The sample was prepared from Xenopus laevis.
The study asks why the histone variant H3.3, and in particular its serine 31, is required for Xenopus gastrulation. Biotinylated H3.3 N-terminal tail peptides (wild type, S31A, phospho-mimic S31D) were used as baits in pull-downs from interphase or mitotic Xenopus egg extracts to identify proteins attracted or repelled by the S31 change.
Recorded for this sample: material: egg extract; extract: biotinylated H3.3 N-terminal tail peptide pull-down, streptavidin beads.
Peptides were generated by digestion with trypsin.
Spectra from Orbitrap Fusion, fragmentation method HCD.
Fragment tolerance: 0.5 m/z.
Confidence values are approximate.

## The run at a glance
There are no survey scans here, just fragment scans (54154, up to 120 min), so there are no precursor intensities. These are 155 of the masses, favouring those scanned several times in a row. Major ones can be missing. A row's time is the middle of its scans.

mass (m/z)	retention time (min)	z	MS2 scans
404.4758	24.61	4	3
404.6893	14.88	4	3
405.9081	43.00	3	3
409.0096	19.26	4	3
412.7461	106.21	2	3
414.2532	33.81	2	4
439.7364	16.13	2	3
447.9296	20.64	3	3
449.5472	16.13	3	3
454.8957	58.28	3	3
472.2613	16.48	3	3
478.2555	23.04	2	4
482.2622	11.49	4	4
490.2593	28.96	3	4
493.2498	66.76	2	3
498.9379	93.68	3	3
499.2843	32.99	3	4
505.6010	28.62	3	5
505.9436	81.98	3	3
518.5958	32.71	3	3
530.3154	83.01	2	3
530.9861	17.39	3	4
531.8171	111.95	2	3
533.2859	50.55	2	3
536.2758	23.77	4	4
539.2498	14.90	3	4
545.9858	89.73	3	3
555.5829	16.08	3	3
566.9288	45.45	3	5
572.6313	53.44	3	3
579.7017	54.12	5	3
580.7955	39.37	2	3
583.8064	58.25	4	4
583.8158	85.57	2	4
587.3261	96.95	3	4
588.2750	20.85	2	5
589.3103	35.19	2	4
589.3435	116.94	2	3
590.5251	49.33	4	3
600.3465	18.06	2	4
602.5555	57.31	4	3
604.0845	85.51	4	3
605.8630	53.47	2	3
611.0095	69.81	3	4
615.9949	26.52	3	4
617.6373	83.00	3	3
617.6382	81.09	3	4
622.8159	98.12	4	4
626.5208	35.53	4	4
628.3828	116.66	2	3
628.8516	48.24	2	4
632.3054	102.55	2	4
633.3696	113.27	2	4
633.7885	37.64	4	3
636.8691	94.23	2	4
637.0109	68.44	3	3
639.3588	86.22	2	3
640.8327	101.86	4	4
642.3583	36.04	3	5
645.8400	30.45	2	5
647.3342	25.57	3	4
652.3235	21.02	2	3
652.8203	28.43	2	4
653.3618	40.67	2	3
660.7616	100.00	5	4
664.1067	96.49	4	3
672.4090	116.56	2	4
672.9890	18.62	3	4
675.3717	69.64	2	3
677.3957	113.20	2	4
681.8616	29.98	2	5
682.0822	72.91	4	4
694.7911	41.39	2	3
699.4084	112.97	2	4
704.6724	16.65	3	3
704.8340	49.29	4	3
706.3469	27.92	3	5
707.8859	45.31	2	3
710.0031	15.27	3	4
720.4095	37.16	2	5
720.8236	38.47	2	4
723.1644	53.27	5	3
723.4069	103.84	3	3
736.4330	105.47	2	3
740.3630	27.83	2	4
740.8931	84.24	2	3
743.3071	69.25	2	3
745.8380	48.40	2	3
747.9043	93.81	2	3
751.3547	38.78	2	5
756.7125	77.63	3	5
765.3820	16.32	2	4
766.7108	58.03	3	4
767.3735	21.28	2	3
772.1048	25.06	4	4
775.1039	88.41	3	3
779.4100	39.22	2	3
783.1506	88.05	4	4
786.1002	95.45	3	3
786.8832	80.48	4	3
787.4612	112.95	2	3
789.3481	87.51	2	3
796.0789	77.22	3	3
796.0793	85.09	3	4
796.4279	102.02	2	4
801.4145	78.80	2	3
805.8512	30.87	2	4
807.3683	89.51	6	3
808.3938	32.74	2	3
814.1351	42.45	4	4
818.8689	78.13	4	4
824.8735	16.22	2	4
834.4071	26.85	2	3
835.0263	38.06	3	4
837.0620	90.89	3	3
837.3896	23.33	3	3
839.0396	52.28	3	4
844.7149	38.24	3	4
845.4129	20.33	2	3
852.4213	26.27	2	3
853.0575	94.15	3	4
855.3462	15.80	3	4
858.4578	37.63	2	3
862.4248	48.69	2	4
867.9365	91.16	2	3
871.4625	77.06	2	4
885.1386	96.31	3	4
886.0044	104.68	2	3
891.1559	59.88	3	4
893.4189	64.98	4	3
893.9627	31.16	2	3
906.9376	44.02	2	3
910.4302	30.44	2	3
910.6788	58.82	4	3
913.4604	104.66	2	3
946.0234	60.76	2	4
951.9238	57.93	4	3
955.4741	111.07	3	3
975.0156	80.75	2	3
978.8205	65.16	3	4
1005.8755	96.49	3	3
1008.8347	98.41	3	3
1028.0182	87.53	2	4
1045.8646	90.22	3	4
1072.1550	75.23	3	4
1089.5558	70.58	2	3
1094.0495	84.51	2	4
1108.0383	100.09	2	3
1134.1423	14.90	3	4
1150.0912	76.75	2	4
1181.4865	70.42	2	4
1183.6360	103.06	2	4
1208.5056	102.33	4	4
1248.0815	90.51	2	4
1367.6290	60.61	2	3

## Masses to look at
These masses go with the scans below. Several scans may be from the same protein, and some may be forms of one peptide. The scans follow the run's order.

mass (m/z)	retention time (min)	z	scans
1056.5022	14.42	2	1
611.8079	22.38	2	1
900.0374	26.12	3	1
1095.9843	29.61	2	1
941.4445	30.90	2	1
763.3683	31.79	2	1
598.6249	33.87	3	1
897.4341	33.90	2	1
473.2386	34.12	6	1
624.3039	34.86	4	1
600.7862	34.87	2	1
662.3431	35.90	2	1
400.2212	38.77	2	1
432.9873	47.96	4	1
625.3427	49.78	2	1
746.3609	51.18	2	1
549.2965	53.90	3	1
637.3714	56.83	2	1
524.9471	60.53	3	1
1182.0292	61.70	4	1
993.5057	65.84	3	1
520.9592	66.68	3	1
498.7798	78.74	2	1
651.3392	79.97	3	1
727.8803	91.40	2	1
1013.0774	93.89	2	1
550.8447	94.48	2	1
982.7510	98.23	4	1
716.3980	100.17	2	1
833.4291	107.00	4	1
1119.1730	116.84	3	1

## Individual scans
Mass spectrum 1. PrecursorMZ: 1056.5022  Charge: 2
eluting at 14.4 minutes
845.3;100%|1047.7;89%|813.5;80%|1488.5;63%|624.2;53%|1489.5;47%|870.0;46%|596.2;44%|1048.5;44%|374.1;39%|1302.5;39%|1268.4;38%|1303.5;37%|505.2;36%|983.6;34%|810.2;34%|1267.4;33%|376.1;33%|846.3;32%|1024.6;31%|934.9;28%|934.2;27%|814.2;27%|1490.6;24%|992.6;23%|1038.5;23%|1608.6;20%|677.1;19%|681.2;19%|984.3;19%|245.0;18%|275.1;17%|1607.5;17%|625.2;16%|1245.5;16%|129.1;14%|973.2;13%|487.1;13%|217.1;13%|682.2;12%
Fragment annotation: 129.1 [y1-18] | 217.1 [a2] | 245.0 [b2] | 275.1 [y3] | 374.1 [b3] | 376.1 [y4] | 487.1 [b4] | 505.2 [y5] | 596.2 [a5] | 624.2 [b5] | 625.2 [b5 iso1] | 677.1 [y7] | 681.2 [b6] | 810.2 [b7] | 813.5 [y18^2] | 845.3 [y9] | 846.3 [y9 iso1] | 870.0 [y19^2] | 934.9 [y20^2] | 973.2 [y10] | 983.6 [b21^2] | 1047.7 [precursor-18^2] | 1245.5 [y14] | 1267.4 [b13] | 1302.5 [y15] | 1303.5 [y15 iso1] | 1488.5 [y17] | 1489.5 [y17 iso1] | 1608.6 [y18-17]
Matches:
- LMELHGEGGGTGKPAGDETGAK [firm]
Protein: Small ribosomal subunit protein eS1A (rps3a-a, Q801S3)

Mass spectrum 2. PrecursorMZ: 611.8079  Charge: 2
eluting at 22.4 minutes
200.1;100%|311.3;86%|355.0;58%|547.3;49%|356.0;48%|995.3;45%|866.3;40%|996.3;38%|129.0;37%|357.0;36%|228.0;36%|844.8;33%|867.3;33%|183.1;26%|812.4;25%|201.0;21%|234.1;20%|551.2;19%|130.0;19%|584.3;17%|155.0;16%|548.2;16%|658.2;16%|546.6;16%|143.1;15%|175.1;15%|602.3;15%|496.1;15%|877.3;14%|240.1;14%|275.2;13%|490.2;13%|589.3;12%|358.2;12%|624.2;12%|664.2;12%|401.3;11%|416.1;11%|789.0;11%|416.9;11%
Fragment annotation: 129.0 [y1-18] | 200.1 [a2] | 228.0 [b2] | 234.1 [y2] | 496.1 [y4] | 624.2 [y5] | 866.3 [y8] | 995.3 [y9]
Matches:
- NLEGANQYVSK [firm]
Protein: ATP-dependent RNA helicase DDX42 (ddx42, Q7ZY47)

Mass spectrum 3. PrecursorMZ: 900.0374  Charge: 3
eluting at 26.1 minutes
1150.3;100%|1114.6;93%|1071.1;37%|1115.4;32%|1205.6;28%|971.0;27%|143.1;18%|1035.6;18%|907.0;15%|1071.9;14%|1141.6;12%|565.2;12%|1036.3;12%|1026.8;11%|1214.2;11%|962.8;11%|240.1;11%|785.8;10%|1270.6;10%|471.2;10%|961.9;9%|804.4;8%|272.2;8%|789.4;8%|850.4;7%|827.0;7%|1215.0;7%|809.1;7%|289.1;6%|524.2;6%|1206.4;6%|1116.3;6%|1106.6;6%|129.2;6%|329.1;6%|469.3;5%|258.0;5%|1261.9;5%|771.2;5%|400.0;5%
Fragment annotation: 143.1 [b2] | 272.2 [b3] | 400.0 [b4] | 471.2 [b5] | 524.2 [y12^3] | 565.2 [y4 or b11^2] | 785.8 [y12^2] | 907.0 [y14^2] | 961.9 [y15-18^2] | 971.0 [y15^2] | 1026.8 [y16-18^2 or y16-17^2] | 1035.6 [y16^2] | 1071.1 [y17^2] | 1114.6 [y18^2] | 1150.3 [y19^2] | 1214.2 [y20^2]
Matches:
- AAEQASAEQNEEEDEEEEDFRSR [firm]
Protein: WD repeat and HMG-box DNA-binding protein 1 (wdhd1, O13046)

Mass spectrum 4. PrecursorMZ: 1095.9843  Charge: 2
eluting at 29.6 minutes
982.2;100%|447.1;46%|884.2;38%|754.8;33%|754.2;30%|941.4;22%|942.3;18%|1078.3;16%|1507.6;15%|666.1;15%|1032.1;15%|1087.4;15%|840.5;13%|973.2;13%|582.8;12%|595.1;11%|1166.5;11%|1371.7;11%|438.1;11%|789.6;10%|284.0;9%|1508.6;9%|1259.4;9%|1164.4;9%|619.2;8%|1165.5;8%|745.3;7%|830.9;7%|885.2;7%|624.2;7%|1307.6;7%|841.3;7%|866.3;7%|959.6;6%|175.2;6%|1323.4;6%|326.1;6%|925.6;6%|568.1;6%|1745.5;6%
Fragment annotation: 175.2 [y1] | 326.1 [b3] | 447.1 [y4] | 595.1 [b6-18] | 619.2 [y6] | 666.1 [b7-18] | 745.3 [y16-18^2] | 754.8 [y16^2] | 789.6 [y17^2] | 840.5 [y18^2] | 866.3 [y9-18] | 884.2 [y9] | 885.2 [y9 iso1] | 941.4 [y10] | 982.2 [y21^2] | 1078.3 [y11] | 1307.6 [b14] | 1323.4 [y14] | 1507.6 [y16] | 1508.6 [y16 iso1]
Matches:
- [Acetyl]-ADPADTAPSSASHGPPAGDGSQR [firm]
Protein: (E3-independent) E2 ubiquitin-conjugating enzyme (ube2o.S, A0A1L8EMX4)

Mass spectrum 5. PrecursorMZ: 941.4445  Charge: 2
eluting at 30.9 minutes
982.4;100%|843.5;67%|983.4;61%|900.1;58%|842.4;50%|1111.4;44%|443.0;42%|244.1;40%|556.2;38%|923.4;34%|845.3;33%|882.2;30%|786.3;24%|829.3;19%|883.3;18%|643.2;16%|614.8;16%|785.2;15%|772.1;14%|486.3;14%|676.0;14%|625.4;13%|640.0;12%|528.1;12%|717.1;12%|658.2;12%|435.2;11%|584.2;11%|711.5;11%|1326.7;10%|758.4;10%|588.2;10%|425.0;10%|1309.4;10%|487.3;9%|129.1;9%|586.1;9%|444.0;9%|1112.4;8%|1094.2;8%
Fragment annotation: 129.1 [y1-18] | 244.1 [y2] | 425.0 [b4-18] | 443.0 [b4] | 444.0 [b4 iso1] | 486.3 [y4] | 528.1 [a5] | 556.2 [b5 or y10^2] | 584.2 [y5-17] | 643.2 [b6] | 711.5 [y13-18^2] | 786.3 [y7] | 982.4 [y9] | 983.4 [y9 iso1] | 1094.2 [y10-17] | 1111.4 [y10] | 1112.4 [y10 iso1] | 1326.7 [y12]
Matches:
- [Gln->pyro-Glu]-QESDLSKEPVGQDNQPK [firm]
Protein: Adaptin ear-binding coat-associated protein 1 (necap1.S, A0A8J0TDM4)

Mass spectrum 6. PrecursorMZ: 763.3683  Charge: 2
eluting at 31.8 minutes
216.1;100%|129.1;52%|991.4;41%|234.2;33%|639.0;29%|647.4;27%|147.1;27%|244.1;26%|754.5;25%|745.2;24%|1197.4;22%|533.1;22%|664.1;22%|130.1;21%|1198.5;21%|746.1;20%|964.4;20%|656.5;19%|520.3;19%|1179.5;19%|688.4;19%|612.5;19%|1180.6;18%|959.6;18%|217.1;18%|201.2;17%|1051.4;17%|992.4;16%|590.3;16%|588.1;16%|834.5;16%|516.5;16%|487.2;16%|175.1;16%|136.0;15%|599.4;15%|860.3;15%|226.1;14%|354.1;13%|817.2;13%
Fragment annotation: 129.1 [y1-18] | 136.0 [imm(Y)] | 147.1 [y1] | 216.1 [b2] | 234.2 [y2] | 590.3 [b10^2 or y10-18^2] | 599.4 [y10^2] | 754.5 [precursor-18^2] | 1179.5 [b10]
Matches:
- SQIFSNHSDYLSK [good]
Protein: WD repeat and HMG-box DNA-binding protein 1 (wdhd1, O13046)

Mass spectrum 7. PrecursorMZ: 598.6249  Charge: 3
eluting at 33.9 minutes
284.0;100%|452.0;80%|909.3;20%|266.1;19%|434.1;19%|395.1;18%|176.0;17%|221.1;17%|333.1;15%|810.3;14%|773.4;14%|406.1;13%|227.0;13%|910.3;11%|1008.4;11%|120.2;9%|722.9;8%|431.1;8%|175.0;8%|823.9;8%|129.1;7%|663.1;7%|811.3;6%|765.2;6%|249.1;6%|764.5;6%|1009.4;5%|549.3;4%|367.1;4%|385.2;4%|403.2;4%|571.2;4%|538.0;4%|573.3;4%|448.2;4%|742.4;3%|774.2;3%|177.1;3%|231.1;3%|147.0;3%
Fragment annotation: 175.0 [y1] | 221.1 [a2] | 249.1 [b2] | 333.1 [y3] | 406.1 [y7^2] | 431.1 [y4-17] | 434.1 [b8-18^2] | 448.2 [y4] | 549.3 [y5] | 573.3 [y10^2] | 663.1 [y6] | 773.4 [y14^2] | 810.3 [y7] | 811.3 [y7 iso1] | 823.9 [y15^2] | 909.3 [y8] | 910.3 [y8 iso1] | 1008.4 [y9] | 1009.4 [y9 iso1]
Matches:
- FTTNANHVVFNTDGTR [firm]
Protein: WD repeat and HMG-box DNA-binding protein 1 (wdhd1, O13046)

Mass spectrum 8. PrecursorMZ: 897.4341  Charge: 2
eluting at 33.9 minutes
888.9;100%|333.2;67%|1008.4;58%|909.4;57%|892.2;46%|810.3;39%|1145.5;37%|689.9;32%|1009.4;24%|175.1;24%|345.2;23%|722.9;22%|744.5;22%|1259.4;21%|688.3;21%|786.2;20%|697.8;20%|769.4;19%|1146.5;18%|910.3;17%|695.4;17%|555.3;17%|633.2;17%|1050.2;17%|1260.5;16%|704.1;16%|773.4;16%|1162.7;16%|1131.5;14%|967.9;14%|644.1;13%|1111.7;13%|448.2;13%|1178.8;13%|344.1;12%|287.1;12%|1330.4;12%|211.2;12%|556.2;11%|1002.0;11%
Same neutral mass as scan 7, at another charge and at about the same time. The peaks in common include that scan's y1, y3, y4, y7, y8, y9 and y14^2.
Fragment annotation: 175.1 [y1] | 333.2 [y3] | 448.2 [y4] | 722.9 [y13^2] | 769.4 [b7-17] | 773.4 [y14^2] | 786.2 [b7] | 810.3 [y7] | 892.2 [y8-17] | 909.4 [y8] | 910.3 [y8 iso1] | 1008.4 [y9] | 1009.4 [y9 iso1] | 1131.5 [b10] | 1145.5 [y10] | 1146.5 [y10 iso1] | 1259.4 [y11] | 1260.5 [y11 iso1] | 1330.4 [y12]
Matches:
- FTTNANHVVFNTDGTR [firm]
Protein: WD repeat and HMG-box DNA-binding protein 1 (wdhd1, O13046)

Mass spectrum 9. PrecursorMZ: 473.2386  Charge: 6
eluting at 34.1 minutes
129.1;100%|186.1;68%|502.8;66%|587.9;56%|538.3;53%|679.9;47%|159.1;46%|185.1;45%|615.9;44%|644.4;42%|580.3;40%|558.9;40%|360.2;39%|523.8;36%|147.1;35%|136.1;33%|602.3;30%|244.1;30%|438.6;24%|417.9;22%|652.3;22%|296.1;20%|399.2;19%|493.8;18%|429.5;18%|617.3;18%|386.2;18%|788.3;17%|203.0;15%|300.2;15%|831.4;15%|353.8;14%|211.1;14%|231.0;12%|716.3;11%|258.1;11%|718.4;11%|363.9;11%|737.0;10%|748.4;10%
Fragment annotation: no assignments
Matches: no reliable match

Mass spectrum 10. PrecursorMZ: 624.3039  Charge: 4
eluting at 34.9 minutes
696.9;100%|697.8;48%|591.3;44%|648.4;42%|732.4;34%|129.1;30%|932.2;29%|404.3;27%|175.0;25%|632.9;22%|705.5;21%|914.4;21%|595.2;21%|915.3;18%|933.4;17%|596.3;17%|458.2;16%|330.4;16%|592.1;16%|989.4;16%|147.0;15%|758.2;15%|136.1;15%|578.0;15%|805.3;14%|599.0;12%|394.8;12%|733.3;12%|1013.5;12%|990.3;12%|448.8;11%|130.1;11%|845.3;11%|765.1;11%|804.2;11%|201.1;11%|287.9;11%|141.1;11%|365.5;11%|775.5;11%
Fragment annotation: 136.1 [imm(Y)] | 147.0 [y1] | 175.0 [a2] | 404.3 [y3] | 591.3 [b12-18^2] | 595.2 [b6] | 648.4 [y11^2] | 696.9 [y12^2] | 705.5 [y6] | 732.4 [y13^2] | 758.2 [b7] | 845.3 [b8] | 914.4 [y8-18 or b9-18] | 932.2 [b9 or y8]
Matches:
- DSALHAYSSVAPPEHNIADDTRK [firm]
Protein: Centrosomal protein 85kDa S homeolog (cep85.S, A0A8J0Q356)

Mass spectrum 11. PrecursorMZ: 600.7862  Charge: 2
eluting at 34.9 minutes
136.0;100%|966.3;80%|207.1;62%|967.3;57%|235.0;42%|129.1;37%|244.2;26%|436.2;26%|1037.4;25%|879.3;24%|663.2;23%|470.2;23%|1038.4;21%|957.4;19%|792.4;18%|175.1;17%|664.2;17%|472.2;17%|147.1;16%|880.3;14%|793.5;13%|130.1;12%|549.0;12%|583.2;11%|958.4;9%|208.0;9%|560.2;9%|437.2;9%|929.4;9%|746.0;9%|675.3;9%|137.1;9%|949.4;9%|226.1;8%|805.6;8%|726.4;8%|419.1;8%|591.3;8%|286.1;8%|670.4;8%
Fragment annotation: 175.1 [y1] | 207.1 [a2] | 235.0 [b2] | 419.1 [y3-17] | 436.2 [y3] | 437.2 [y3 iso1] | 549.0 [y4] | 663.2 [y5] | 792.4 [y6] | 879.3 [y7] | 880.3 [y7 iso1] | 966.3 [y8] | 967.3 [y8 iso1] | 1037.4 [y9]
Matches:
- YASSENIFNR [firm]
Protein: Serine/threonine-protein phosphatase 4 regulatory subunit 1 (ppp4r1.L, A0A8J0VHD4)

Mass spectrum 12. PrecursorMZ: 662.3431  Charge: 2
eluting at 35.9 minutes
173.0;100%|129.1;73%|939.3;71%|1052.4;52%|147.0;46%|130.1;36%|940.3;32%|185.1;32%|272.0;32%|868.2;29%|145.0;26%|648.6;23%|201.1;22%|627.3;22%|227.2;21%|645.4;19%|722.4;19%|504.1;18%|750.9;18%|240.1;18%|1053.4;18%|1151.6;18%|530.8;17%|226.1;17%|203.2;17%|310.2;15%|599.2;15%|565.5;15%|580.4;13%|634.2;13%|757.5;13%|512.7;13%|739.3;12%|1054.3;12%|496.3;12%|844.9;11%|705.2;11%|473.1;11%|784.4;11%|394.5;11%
Fragment annotation: 129.1 [y1-18] | 145.0 [a2] | 147.0 [y1] | 173.0 [b2] | 272.0 [b3] | 310.2 [y2] | 739.3 [y6] | 868.2 [y7] | 939.3 [y8] | 940.3 [y8 iso1] | 1052.4 [y9] | 1053.4 [y9 iso1] | 1151.6 [y10]
Matches:
- TAVLAENDTVYK [firm]
Protein: Lysosome-associated membrane glycoprotein 1 (XELAEV_18013051mg, A0A974DNR6)

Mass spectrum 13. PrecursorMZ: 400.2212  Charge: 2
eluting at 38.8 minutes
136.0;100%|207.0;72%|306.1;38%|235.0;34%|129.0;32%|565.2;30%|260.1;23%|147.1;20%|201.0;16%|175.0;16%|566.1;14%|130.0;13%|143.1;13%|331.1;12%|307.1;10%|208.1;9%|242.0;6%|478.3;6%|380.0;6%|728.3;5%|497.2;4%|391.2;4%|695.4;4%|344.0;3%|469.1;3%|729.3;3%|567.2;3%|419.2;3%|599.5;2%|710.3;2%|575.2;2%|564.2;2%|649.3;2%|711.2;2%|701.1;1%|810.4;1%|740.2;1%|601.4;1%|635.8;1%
Fragment annotation: 129.0 [y1-18] | 136.0 [imm(Y)] | 147.1 [y1] | 207.0 [a2] | 235.0 [b2] | 242.0 [y2-18] | 260.1 [y2] | 331.1 [y3] | 391.2 [precursor-18^2] | 469.1 [b4] | 478.3 [y4] | 565.2 [y5] | 566.1 [y5 iso1] | 710.3 [y6-18] | 728.3 [y6] | 729.3 [y6 iso1]
Matches:
- AYSFALK [firm]
Protein: WD repeat and HMG-box DNA-binding protein 1 (wdhd1, O13046)

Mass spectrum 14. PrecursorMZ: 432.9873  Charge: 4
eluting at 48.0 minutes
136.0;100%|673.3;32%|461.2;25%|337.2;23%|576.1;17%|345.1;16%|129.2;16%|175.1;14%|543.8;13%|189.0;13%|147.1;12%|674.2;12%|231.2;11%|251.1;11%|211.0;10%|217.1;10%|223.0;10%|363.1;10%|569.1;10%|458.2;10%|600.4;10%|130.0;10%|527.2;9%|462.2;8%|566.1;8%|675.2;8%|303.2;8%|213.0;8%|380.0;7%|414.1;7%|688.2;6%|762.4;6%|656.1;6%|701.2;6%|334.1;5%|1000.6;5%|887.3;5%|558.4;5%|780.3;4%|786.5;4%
Fragment annotation: 136.0 [imm(Y)] | 175.1 [y1] | 223.0 [a2] | 231.2 [y4^2] | 251.1 [b2] | 303.2 [y2] | 334.1 [y9^3] | 337.2 [y6^2] | 363.1 [b3-17] | 380.0 [b3] | 461.2 [y4] | 462.2 [y4 iso1] | 558.4 [y5-18] | 576.1 [y5] | 673.3 [y6] | 674.2 [y6 iso1] | 786.5 [y7] | 887.3 [y8] | 1000.6 [y9]
Matches:
- YSEIVHLTLPDGTKR [firm]
Protein: Vacuolar proton pump subunit B (atp6v1b2.S, Q7ZTJ4)

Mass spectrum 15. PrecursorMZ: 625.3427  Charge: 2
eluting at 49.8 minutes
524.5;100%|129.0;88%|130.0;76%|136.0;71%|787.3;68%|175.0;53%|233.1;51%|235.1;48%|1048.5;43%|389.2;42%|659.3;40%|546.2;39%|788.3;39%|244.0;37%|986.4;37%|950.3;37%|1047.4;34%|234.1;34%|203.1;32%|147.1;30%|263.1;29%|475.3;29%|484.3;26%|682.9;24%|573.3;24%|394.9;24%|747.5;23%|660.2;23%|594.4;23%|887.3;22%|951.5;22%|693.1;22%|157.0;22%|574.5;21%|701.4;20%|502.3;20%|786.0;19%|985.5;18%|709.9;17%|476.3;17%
Fragment annotation: 129.0 [y1-18] | 136.0 [imm(Y)] | 147.1 [y1] | 175.0 [a2] | 203.1 [b2] | 475.3 [y5] | 524.5 [y10^2] | 546.2 [y6] | 573.3 [b5-18] | 659.3 [y7] | 787.3 [y8] | 788.3 [y8 iso1] | 950.3 [y9] | 951.5 [y9 iso1] | 1047.4 [y10]
Matches:
- TTPYQIAAGISK [firm]
Protein: threonine--tRNA ligase (XELAEV_18020690mg, A0A974DA42)

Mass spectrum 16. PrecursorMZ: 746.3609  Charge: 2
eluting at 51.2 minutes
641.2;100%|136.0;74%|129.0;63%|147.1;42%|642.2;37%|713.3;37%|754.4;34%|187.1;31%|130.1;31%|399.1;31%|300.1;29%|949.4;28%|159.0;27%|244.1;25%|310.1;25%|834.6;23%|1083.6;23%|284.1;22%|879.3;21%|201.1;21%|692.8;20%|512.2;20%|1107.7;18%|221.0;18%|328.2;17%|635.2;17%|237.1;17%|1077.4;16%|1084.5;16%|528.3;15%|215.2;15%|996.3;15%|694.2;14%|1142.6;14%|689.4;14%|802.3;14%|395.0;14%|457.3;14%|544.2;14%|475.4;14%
Fragment annotation: 129.0 [y1-18] | 147.1 [y1] | 221.0 [b2] | 310.1 [y2] | 457.3 [y3] | 544.2 [y4] | 641.2 [y5] | 642.2 [y5 iso1] | 754.4 [y6] | 996.3 [y8] | 1083.6 [y9] | 1084.5 [y9 iso1]
Matches:
- YGSTSNQLPSFYK [firm]
Protein: ATP-dependent RNA helicase DDX42 (ddx42, Q7ZY47)

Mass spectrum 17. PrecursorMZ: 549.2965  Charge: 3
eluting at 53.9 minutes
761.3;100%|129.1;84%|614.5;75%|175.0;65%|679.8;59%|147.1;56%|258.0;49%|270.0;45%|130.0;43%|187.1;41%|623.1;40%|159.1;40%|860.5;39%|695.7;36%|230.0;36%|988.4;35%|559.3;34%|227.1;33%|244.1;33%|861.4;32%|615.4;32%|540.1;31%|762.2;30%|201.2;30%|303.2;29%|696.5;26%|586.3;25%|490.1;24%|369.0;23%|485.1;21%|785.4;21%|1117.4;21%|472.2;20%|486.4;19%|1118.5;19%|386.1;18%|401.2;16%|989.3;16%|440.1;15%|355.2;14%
Fragment annotation: 147.1 [a2] | 175.0 [y1 or b2] | 201.2 [b4^2] | 303.2 [y2] | 401.2 [b4] | 559.3 [y9^2] | 623.1 [y10^2] | 679.8 [y11^2] | 761.3 [y6] | 762.2 [y6 iso1] | 860.5 [y7] | 988.4 [y8] | 989.3 [y8 iso1] | 1117.4 [y9] | 1118.5 [y9 iso1]
Matches:
- SSLLQEQVSELEKR [firm]
Protein: a variant or close relative of Centrosomal protein 85kDa S homeolog (cep85.S, A0A8J0Q356)

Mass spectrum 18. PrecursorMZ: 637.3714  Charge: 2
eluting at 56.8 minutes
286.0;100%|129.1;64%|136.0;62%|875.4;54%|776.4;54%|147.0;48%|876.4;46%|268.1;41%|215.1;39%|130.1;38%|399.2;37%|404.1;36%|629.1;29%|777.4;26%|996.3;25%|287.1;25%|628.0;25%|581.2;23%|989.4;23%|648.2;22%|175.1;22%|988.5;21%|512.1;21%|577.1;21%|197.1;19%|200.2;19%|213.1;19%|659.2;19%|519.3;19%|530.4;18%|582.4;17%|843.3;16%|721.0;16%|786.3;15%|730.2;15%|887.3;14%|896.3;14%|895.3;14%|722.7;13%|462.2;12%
Fragment annotation: 129.1 [y1-18] | 147.0 [y1] | 197.1 [b2-18] | 215.1 [b2] | 268.1 [b3-18] | 286.0 [b3] | 399.2 [b4] | 519.3 [y5] | 530.4 [y10^2] | 648.2 [y6] | 776.4 [y7] | 777.4 [y7 iso1] | 875.4 [y8] | 988.5 [y9]
Matches:
- [Acetyl]-ATAIVKETASIK [firm]
Protein: COMM domain-containing protein 10 isoform X1 (commd10.L, A0JMS4)

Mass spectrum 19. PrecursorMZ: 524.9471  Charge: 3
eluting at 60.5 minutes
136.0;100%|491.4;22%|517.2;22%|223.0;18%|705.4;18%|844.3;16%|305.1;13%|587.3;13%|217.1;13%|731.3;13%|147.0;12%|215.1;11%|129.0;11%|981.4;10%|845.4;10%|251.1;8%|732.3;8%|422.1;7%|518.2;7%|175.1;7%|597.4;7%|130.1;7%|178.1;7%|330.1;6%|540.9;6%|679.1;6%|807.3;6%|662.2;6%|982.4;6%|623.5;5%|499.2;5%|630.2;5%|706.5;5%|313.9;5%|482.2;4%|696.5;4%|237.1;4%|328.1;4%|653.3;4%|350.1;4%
Against scan 14, the neutral mass is about 156.10 Da lighter. The peaks in common include scan 14's b2. Shifted by that mass: scan 14's y2 to 147.0 (y1 here), y4 to 305.1 (y3 here), y6 to 517.2 (y5 here), y7 to 630.2 (y6 here), y8 to 731.3 (y7 here).
Fragment annotation: 129.0 [y1-18] | 136.0 [imm(Y)] | 147.0 [y1] | 223.0 [a2] | 251.1 [b2] | 305.1 [y3] | 482.2 [y9-18^2] | 491.4 [y9^2] | 499.2 [y5-18] | 517.2 [y5] | 518.2 [y5 iso1] | 540.9 [y10^2] | 597.4 [y11^2] | 630.2 [y6] | 696.5 [y13-18^2] | 705.4 [y13^2] | 731.3 [y7] | 844.3 [y8] | 845.4 [y8 iso1] | 981.4 [y9] | 982.4 [y9 iso1]
Matches:
- YSEIVHLTLPDGTK [firm]
Protein: Vacuolar proton pump subunit B (atp6v1b2.S, Q7ZTJ4)

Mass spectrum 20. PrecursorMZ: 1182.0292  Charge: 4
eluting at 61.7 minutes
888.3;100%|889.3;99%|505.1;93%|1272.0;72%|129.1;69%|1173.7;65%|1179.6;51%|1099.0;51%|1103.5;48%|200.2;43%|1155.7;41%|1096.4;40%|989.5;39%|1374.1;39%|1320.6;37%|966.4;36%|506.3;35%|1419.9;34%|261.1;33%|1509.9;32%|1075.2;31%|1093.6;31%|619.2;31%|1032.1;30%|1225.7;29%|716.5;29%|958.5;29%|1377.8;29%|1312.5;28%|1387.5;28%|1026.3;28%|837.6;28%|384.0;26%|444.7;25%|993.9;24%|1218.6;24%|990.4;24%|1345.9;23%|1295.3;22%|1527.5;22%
Fragment annotation: 129.1 [y1-18] | 200.2 [b2] | 261.1 [y2] | 384.0 [b7^2] | 444.7 [y8^2] | 505.1 [y4] | 506.3 [y4 iso1] | 619.2 [y5] | 837.6 [b14^2] | 888.3 [y8] | 966.4 [b16^2] | 989.5 [y9] | 990.4 [y9 iso1] | 1032.1 [b17^2 or b25^3] | 1096.4 [b18^2] | 1103.5 [y10] | 1225.7 [b20^2] | 1312.5 [b33^3] | 1345.9 [b34^3 or b22-17^2]
Matches:
- AKPVKQDQYEENNEEEMEEEEKEQEEALESNTPTANPFNK [good]
Protein: WD repeat and HMG-box DNA-binding protein 1 (wdhd1, O13046)

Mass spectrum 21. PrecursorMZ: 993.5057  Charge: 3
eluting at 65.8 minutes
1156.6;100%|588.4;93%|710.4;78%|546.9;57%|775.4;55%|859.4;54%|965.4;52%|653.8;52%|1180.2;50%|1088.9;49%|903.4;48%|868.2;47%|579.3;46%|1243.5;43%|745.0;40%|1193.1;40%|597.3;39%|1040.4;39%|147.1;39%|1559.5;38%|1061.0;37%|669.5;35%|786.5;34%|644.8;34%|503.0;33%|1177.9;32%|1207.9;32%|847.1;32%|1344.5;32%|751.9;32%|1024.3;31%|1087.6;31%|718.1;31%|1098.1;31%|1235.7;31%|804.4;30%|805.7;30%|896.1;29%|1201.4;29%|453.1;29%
Fragment annotation: 147.1 [y1] | 503.0 [b14^3 or b9^2] | 546.9 [b10^2] | 579.3 [b16^3 or y9^2] | 597.3 [b11^2] | 653.8 [b12^2] | 710.4 [b13^2] | 745.0 [b14-18^2] | 847.1 [y22^3] | 868.2 [b8 or b16^2] | 896.1 [y7] | 1156.6 [y9 or b21^2] | 1243.5 [y10] | 1344.5 [y11] | 1559.5 [y13]
Matches:
- LRGNEVQAHSTLLSQTSPYNDMYIIK [good]
Protein: Centrosomal protein 85kDa S homeolog (cep85.S, A0A8J0Q356)

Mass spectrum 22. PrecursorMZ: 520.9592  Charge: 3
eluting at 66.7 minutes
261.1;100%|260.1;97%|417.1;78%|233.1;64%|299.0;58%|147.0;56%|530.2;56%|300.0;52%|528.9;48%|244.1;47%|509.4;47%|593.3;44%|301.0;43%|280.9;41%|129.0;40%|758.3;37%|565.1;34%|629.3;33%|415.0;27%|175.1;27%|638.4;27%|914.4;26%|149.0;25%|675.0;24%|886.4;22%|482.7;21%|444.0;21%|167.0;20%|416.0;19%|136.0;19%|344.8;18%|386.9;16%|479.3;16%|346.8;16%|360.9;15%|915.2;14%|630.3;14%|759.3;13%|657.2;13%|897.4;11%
Fragment annotation: 175.1 [y1] | 415.0 [b4-18] | 417.1 [y3] | 444.0 [y7^2] | 530.2 [y4] | 565.1 [y9^2] | 629.3 [y5] | 630.3 [y5 iso1] | 638.4 [y10^2] | 657.2 [b6-18] | 758.3 [y6] | 759.3 [y6 iso1] | 886.4 [y7] | 914.4 [b8-18] | 915.2 [b8-18 iso1]
Matches:
- EGVFLEKEVLLER [firm]
Protein: Centrosomal protein 85kDa S homeolog (cep85.S, A0A8J0Q356)

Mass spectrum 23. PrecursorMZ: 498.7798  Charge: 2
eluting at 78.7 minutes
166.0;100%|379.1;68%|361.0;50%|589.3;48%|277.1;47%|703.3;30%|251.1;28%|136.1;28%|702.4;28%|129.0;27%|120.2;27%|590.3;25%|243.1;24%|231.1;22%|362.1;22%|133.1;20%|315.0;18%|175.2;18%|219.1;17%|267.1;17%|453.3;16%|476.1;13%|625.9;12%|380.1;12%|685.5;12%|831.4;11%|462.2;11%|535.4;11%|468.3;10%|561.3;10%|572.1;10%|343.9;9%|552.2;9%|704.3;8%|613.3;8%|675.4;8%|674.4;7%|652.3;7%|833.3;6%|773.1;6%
Fragment annotation: 120.2 [imm(F)] | 166.0 [y1] | 251.1 [b2] | 361.0 [b3-18] | 379.1 [b3] | 380.1 [b3 iso1] | 476.1 [b4] | 561.3 [a5] | 589.3 [b5] | 674.4 [a6] | 702.4 [b6] | 831.4 [b7]
Matches:
- HLQPLLEF [firm]
Protein: Ribonuclease (LOC443655, Q6GNJ4)

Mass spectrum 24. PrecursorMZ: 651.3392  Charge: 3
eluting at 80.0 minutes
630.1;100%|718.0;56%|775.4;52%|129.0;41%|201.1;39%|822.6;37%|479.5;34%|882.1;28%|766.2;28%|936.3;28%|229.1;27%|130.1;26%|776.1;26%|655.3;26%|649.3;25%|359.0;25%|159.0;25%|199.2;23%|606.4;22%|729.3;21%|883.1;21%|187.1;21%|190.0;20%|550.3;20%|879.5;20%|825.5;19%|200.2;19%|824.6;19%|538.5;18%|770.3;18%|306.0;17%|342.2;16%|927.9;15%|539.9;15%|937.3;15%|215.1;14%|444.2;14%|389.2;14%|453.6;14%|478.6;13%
Fragment annotation: 190.0 [b1] | 444.2 [y3] | 478.6 [y8^2] | 630.1 [y5] | 649.3 [y11^2] | 718.0 [y12^2] | 729.3 [y6] | 766.2 [b6-18] | 775.4 [y13^2] | 882.1 [y15^2]
Matches:
- [Acetyl]-M[Oxidation]NVDHEVNLLVGEIRR [firm]
Protein: Costars family protein ABRACL (abracl, Q498C5)

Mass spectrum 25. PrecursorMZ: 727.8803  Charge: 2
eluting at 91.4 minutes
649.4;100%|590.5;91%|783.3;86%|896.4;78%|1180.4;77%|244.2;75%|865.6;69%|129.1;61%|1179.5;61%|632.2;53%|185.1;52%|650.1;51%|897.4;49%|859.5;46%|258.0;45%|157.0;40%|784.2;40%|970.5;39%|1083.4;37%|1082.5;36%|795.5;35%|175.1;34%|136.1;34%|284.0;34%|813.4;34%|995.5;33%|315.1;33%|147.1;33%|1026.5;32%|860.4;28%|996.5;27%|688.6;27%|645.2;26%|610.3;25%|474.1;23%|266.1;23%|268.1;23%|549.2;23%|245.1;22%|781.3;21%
Fragment annotation: 129.1 [y1-18] | 147.1 [y1] | 157.0 [b2-18] | 175.1 [b2] | 244.2 [y2] | 258.0 [b3-18] | 315.1 [y3] | 549.2 [y5] | 590.5 [y11^2] | 783.3 [y7] | 784.2 [y7 iso1] | 896.4 [y8] | 897.4 [y8 iso1] | 995.5 [y9] | 996.5 [y9 iso1] | 1082.5 [y10] | 1179.5 [y11]
Matches:
- SSTPSVLSFFSAPK [firm]
Protein: Ribonuclease (LOC443655, Q6GNJ4)

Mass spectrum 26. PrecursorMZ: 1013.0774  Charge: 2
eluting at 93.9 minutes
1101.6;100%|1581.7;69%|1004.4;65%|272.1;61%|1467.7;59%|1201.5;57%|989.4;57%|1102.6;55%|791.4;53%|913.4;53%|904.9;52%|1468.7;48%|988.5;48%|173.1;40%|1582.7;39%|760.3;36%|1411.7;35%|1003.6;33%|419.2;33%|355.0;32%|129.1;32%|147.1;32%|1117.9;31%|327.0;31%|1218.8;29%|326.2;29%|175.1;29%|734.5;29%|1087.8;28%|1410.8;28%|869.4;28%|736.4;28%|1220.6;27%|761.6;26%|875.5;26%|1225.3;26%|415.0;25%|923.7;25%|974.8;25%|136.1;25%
Fragment annotation: 173.1 [a2] | 175.1 [y1] | 272.1 [y2] | 327.0 [b4-18] | 419.2 [y3] | 734.5 [y13^2] | 760.3 [y6] | 791.4 [y14^2] | 869.4 [y16^2] | 875.5 [y7] | 913.4 [y17^2] | 988.5 [y8] | 1004.4 [precursor-18^2] | 1101.6 [y9] | 1102.6 [y9 iso1] | 1410.8 [y12] | 1467.7 [y13] | 1468.7 [y13 iso1] | 1581.7 [y14] | 1582.7 [y14 iso1]
Matches:
- TVSGVNGPLVILDNVKFPR [firm]
Protein: Vacuolar proton pump subunit B (atp6v1b2.S, Q7ZTJ4)

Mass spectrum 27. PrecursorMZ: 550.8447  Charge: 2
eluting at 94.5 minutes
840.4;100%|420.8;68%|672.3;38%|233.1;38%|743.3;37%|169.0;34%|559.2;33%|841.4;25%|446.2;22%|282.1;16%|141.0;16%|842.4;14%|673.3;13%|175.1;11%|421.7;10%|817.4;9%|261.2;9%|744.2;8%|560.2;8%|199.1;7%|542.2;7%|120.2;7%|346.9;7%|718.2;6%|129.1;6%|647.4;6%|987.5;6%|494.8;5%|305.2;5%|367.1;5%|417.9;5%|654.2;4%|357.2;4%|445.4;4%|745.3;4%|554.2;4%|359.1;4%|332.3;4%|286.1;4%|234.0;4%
Fragment annotation: 175.1 [y1] | 233.1 [a2] | 261.2 [b2] | 359.1 [y3] | 420.8 [y8^2] | 446.2 [y4] | 559.2 [y5] | 560.2 [y5 iso1] | 672.3 [y6] | 673.3 [y6 iso1] | 743.3 [y7] | 744.2 [y7 iso1] | 840.4 [y8] | 841.4 [y8 iso1] | 987.5 [y9]
Matches:
- IFPALLSLAR [firm]
Protein: Importin N-terminal domain-containing protein (XELAEV_18007012mg, A0A974I426)

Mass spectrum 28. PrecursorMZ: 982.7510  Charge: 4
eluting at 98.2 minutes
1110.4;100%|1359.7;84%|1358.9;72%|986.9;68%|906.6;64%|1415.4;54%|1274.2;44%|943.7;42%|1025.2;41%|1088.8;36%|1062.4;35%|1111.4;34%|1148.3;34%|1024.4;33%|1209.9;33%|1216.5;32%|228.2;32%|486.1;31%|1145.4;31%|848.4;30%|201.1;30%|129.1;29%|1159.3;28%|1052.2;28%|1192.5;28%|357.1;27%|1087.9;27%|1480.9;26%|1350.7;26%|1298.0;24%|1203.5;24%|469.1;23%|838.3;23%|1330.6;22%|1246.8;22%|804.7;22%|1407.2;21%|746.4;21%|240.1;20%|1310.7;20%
Fragment annotation: 129.1 [y1-18] | 228.2 [b2] | 357.1 [b3] | 469.1 [b4-17] | 486.1 [b4] | 746.4 [y6] | 804.7 [y14^2] | 838.3 [b8-18] | 848.4 [y15^2] | 906.6 [y24^3] | 986.9 [y26^3] | 1062.4 [y28^3] | 1087.9 [y19^2] | 1110.4 [y30^3] | 1145.4 [y20^2] | 1148.3 [y31^3] | 1209.9 [y21^2] | 1330.6 [y23^2] | 1358.9 [y24^2] | 1415.4 [y25^2]
Matches:
- LNEEIGSLLELGLQQDNVEHSPNPALEQLRAENEK isolated at M+1 [good]
Protein: threonine--tRNA ligase (XELAEV_18020690mg, A0A974DA42)

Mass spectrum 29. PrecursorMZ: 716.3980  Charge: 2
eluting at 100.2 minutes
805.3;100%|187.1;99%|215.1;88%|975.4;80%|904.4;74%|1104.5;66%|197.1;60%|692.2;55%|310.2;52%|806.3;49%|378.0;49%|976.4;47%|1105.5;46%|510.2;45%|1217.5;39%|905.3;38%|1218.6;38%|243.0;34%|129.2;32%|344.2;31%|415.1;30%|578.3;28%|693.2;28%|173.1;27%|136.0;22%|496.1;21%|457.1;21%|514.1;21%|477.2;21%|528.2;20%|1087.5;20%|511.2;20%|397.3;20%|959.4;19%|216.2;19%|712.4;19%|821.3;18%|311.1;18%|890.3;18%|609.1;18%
Fragment annotation: 187.1 [a2] | 197.1 [b2-18] | 215.1 [b2] | 310.2 [b3-18] | 378.0 [y3] | 457.1 [b4] | 477.2 [y4] | 510.2 [b5-18] | 511.2 [b5-18 iso1] | 528.2 [b5] | 578.3 [y5] | 609.1 [y11^2 or b6-18] | 692.2 [y6] | 693.2 [y6 iso1] | 712.4 [a7] | 805.3 [y7] | 806.3 [y7 iso1] | 904.4 [y8] | 905.3 [y8 iso1] | 975.4 [y9] | 976.4 [y9 iso1] | 1087.5 [y10-17] | 1104.5 [y10] | 1105.5 [y10 iso1] | 1217.5 [y11]
Matches:
- ITLEAVLNTVCQK [firm]
Protein: Zinc finger CCHC domain-containing protein 17 (zcchc17.L, A0A1L8HE75)

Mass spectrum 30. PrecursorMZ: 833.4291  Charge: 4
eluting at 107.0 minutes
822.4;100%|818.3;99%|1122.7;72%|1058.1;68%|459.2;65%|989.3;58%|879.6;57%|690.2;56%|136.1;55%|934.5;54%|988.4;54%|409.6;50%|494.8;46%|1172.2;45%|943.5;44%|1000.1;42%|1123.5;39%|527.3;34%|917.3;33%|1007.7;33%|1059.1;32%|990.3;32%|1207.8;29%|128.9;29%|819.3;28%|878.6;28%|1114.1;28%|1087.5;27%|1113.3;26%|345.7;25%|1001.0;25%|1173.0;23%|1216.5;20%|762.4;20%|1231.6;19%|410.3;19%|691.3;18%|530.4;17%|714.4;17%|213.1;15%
Fragment annotation: 128.9 [y1-18 or a1] | 136.1 [imm(Y)] | 345.7 [b6^2] | 409.6 [b7^2] | 459.2 [b8^2] | 494.8 [b9^2] | 527.3 [b5] | 690.2 [b6] | 691.3 [b6 iso1] | 762.4 [y6] | 818.3 [b7] | 819.3 [b7 iso1] | 822.4 [y14^2] | 917.3 [b8] | 988.4 [b9] | 989.3 [y8] | 990.3 [y8 iso1] | 1007.7 [y17^2] | 1058.1 [y18^2] | 1087.5 [b10] | 1122.7 [y19^2] | 1172.2 [y20^2] | 1207.8 [y21^2] | 1216.5 [b11] | 1231.6 [y10]
Matches:
- RLEAGYQVAVETEQIGQNILENLSQDREK [firm]
Protein: VTI1A protein (VTI1A, Q7SYQ2)

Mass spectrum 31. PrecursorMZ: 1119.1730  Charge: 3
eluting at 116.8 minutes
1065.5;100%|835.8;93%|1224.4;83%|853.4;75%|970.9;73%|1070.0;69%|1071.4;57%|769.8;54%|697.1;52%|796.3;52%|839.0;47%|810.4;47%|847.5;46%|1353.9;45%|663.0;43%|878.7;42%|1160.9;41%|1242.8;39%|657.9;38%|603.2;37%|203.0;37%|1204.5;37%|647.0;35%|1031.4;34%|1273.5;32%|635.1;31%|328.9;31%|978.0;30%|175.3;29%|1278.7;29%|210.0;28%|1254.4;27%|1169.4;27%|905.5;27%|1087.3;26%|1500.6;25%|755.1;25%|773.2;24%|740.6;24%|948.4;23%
Fragment annotation: no assignments
Matches: none found

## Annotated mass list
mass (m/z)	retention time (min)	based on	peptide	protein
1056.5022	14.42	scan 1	LMELHGEGGGTGKPAGDETGAK	rps3a-a
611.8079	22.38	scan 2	NLEGANQYVSK	ddx42
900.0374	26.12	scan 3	AAEQASAEQNEEEDEEEEDFRSR	wdhd1
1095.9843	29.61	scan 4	[Acetyl]-ADPADTAPSSASHGPPAGDGSQR	ube2o.S
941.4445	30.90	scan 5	[Gln->pyro-Glu]-QESDLSKEPVGQDNQPK	necap1.S
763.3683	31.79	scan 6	SQIFSNHSDYLSK	wdhd1
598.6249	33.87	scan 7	FTTNANHVVFNTDGTR	wdhd1
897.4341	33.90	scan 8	FTTNANHVVFNTDGTR	wdhd1
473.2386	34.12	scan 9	unassigned	-
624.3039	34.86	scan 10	DSALHAYSSVAPPEHNIADDTRK	cep85.S
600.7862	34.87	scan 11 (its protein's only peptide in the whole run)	YASSENIFNR	ppp4r1.L (rests on one peptide)
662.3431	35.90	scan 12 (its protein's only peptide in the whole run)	TAVLAENDTVYK	Lysosome-associated membrane glycoprotein 1 (A0A974DNR6) (rests on one peptide)
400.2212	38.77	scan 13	AYSFALK	wdhd1
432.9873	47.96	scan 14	YSEIVHLTLPDGTKR	atp6v1b2.S
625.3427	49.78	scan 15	TTPYQIAAGISK	threonine--tRNA ligase (A0A974DA42)
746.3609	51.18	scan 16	YGSTSNQLPSFYK	ddx42
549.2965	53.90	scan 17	SSLLQEQVSELEKR	a variant or close relative of cep85.S
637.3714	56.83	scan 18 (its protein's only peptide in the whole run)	[Acetyl]-ATAIVKETASIK	commd10.L (rests on one peptide)
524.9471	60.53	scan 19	YSEIVHLTLPDGTK	atp6v1b2.S
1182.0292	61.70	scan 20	AKPVKQDQYEENNEEEMEEEEKEQEEALESNTPTANPFNK	wdhd1
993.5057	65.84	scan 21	LRGNEVQAHSTLLSQTSPYNDMYIIK	cep85.S
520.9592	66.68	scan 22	EGVFLEKEVLLER	cep85.S
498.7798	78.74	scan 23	HLQPLLEF	Ribonuclease (Q6GNJ4)
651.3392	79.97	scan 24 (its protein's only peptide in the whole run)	[Acetyl]-M[Oxidation]NVDHEVNLLVGEIRR	abracl (rests on one peptide)
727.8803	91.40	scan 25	SSTPSVLSFFSAPK	Ribonuclease (Q6GNJ4)
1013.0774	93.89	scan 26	TVSGVNGPLVILDNVKFPR	atp6v1b2.S
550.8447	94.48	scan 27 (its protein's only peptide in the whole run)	IFPALLSLAR	Importin N-terminal domain-containing protein (A0A974I426) (rests on one peptide)
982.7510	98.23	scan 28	LNEEIGSLLELGLQQDNVEHSPNPALEQLRAENEK isolated at M+1	threonine--tRNA ligase (A0A974DA42)
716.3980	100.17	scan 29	ITLEAVLNTVCQK	zcchc17.L
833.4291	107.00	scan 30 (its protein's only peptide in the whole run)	RLEAGYQVAVETEQIGQNILENLSQDREK	VTI1A (rests on one peptide)
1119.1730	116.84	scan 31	unassigned	-

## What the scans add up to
- Scans 2 and 16: 2 peptides of ATP-dependent RNA helicase DDX42 (ddx42, Q7ZY47). These scans cover residues 46-58 and 613-623 of its 947 residues.
- Scans 3, 6, 7, 8, 13 and 20: 5 peptides of WD repeat and HMG-box DNA-binding protein 1 (wdhd1, O13046). These scans cover residues 57-63, 93-108, 723-735, 811-833 and 850-889 of its 1127 residues.
- Scans 10, 17, 21 and 22: 4 peptides of Centrosomal protein 85kDa S homeolog (cep85.S, A0A8J0Q356) or of its close relatives.
- Scans 14, 19 and 26: 3 peptides of Vacuolar proton pump subunit B (atp6v1b2.S, Q7ZTJ4). These scans cover residues 48-81 of its 511 residues.
- Scans 15 and 28: 2 peptides of threonine--tRNA ligase (XELAEV_18020690mg, A0A974DA42). These scans cover residues 19-53 and 193-204 of its 816 residues.
- Scans 23 and 25: 2 peptides of Ribonuclease (LOC443655, Q6GNJ4). These scans cover residues 270-283 and 298-305 of its 305 residues.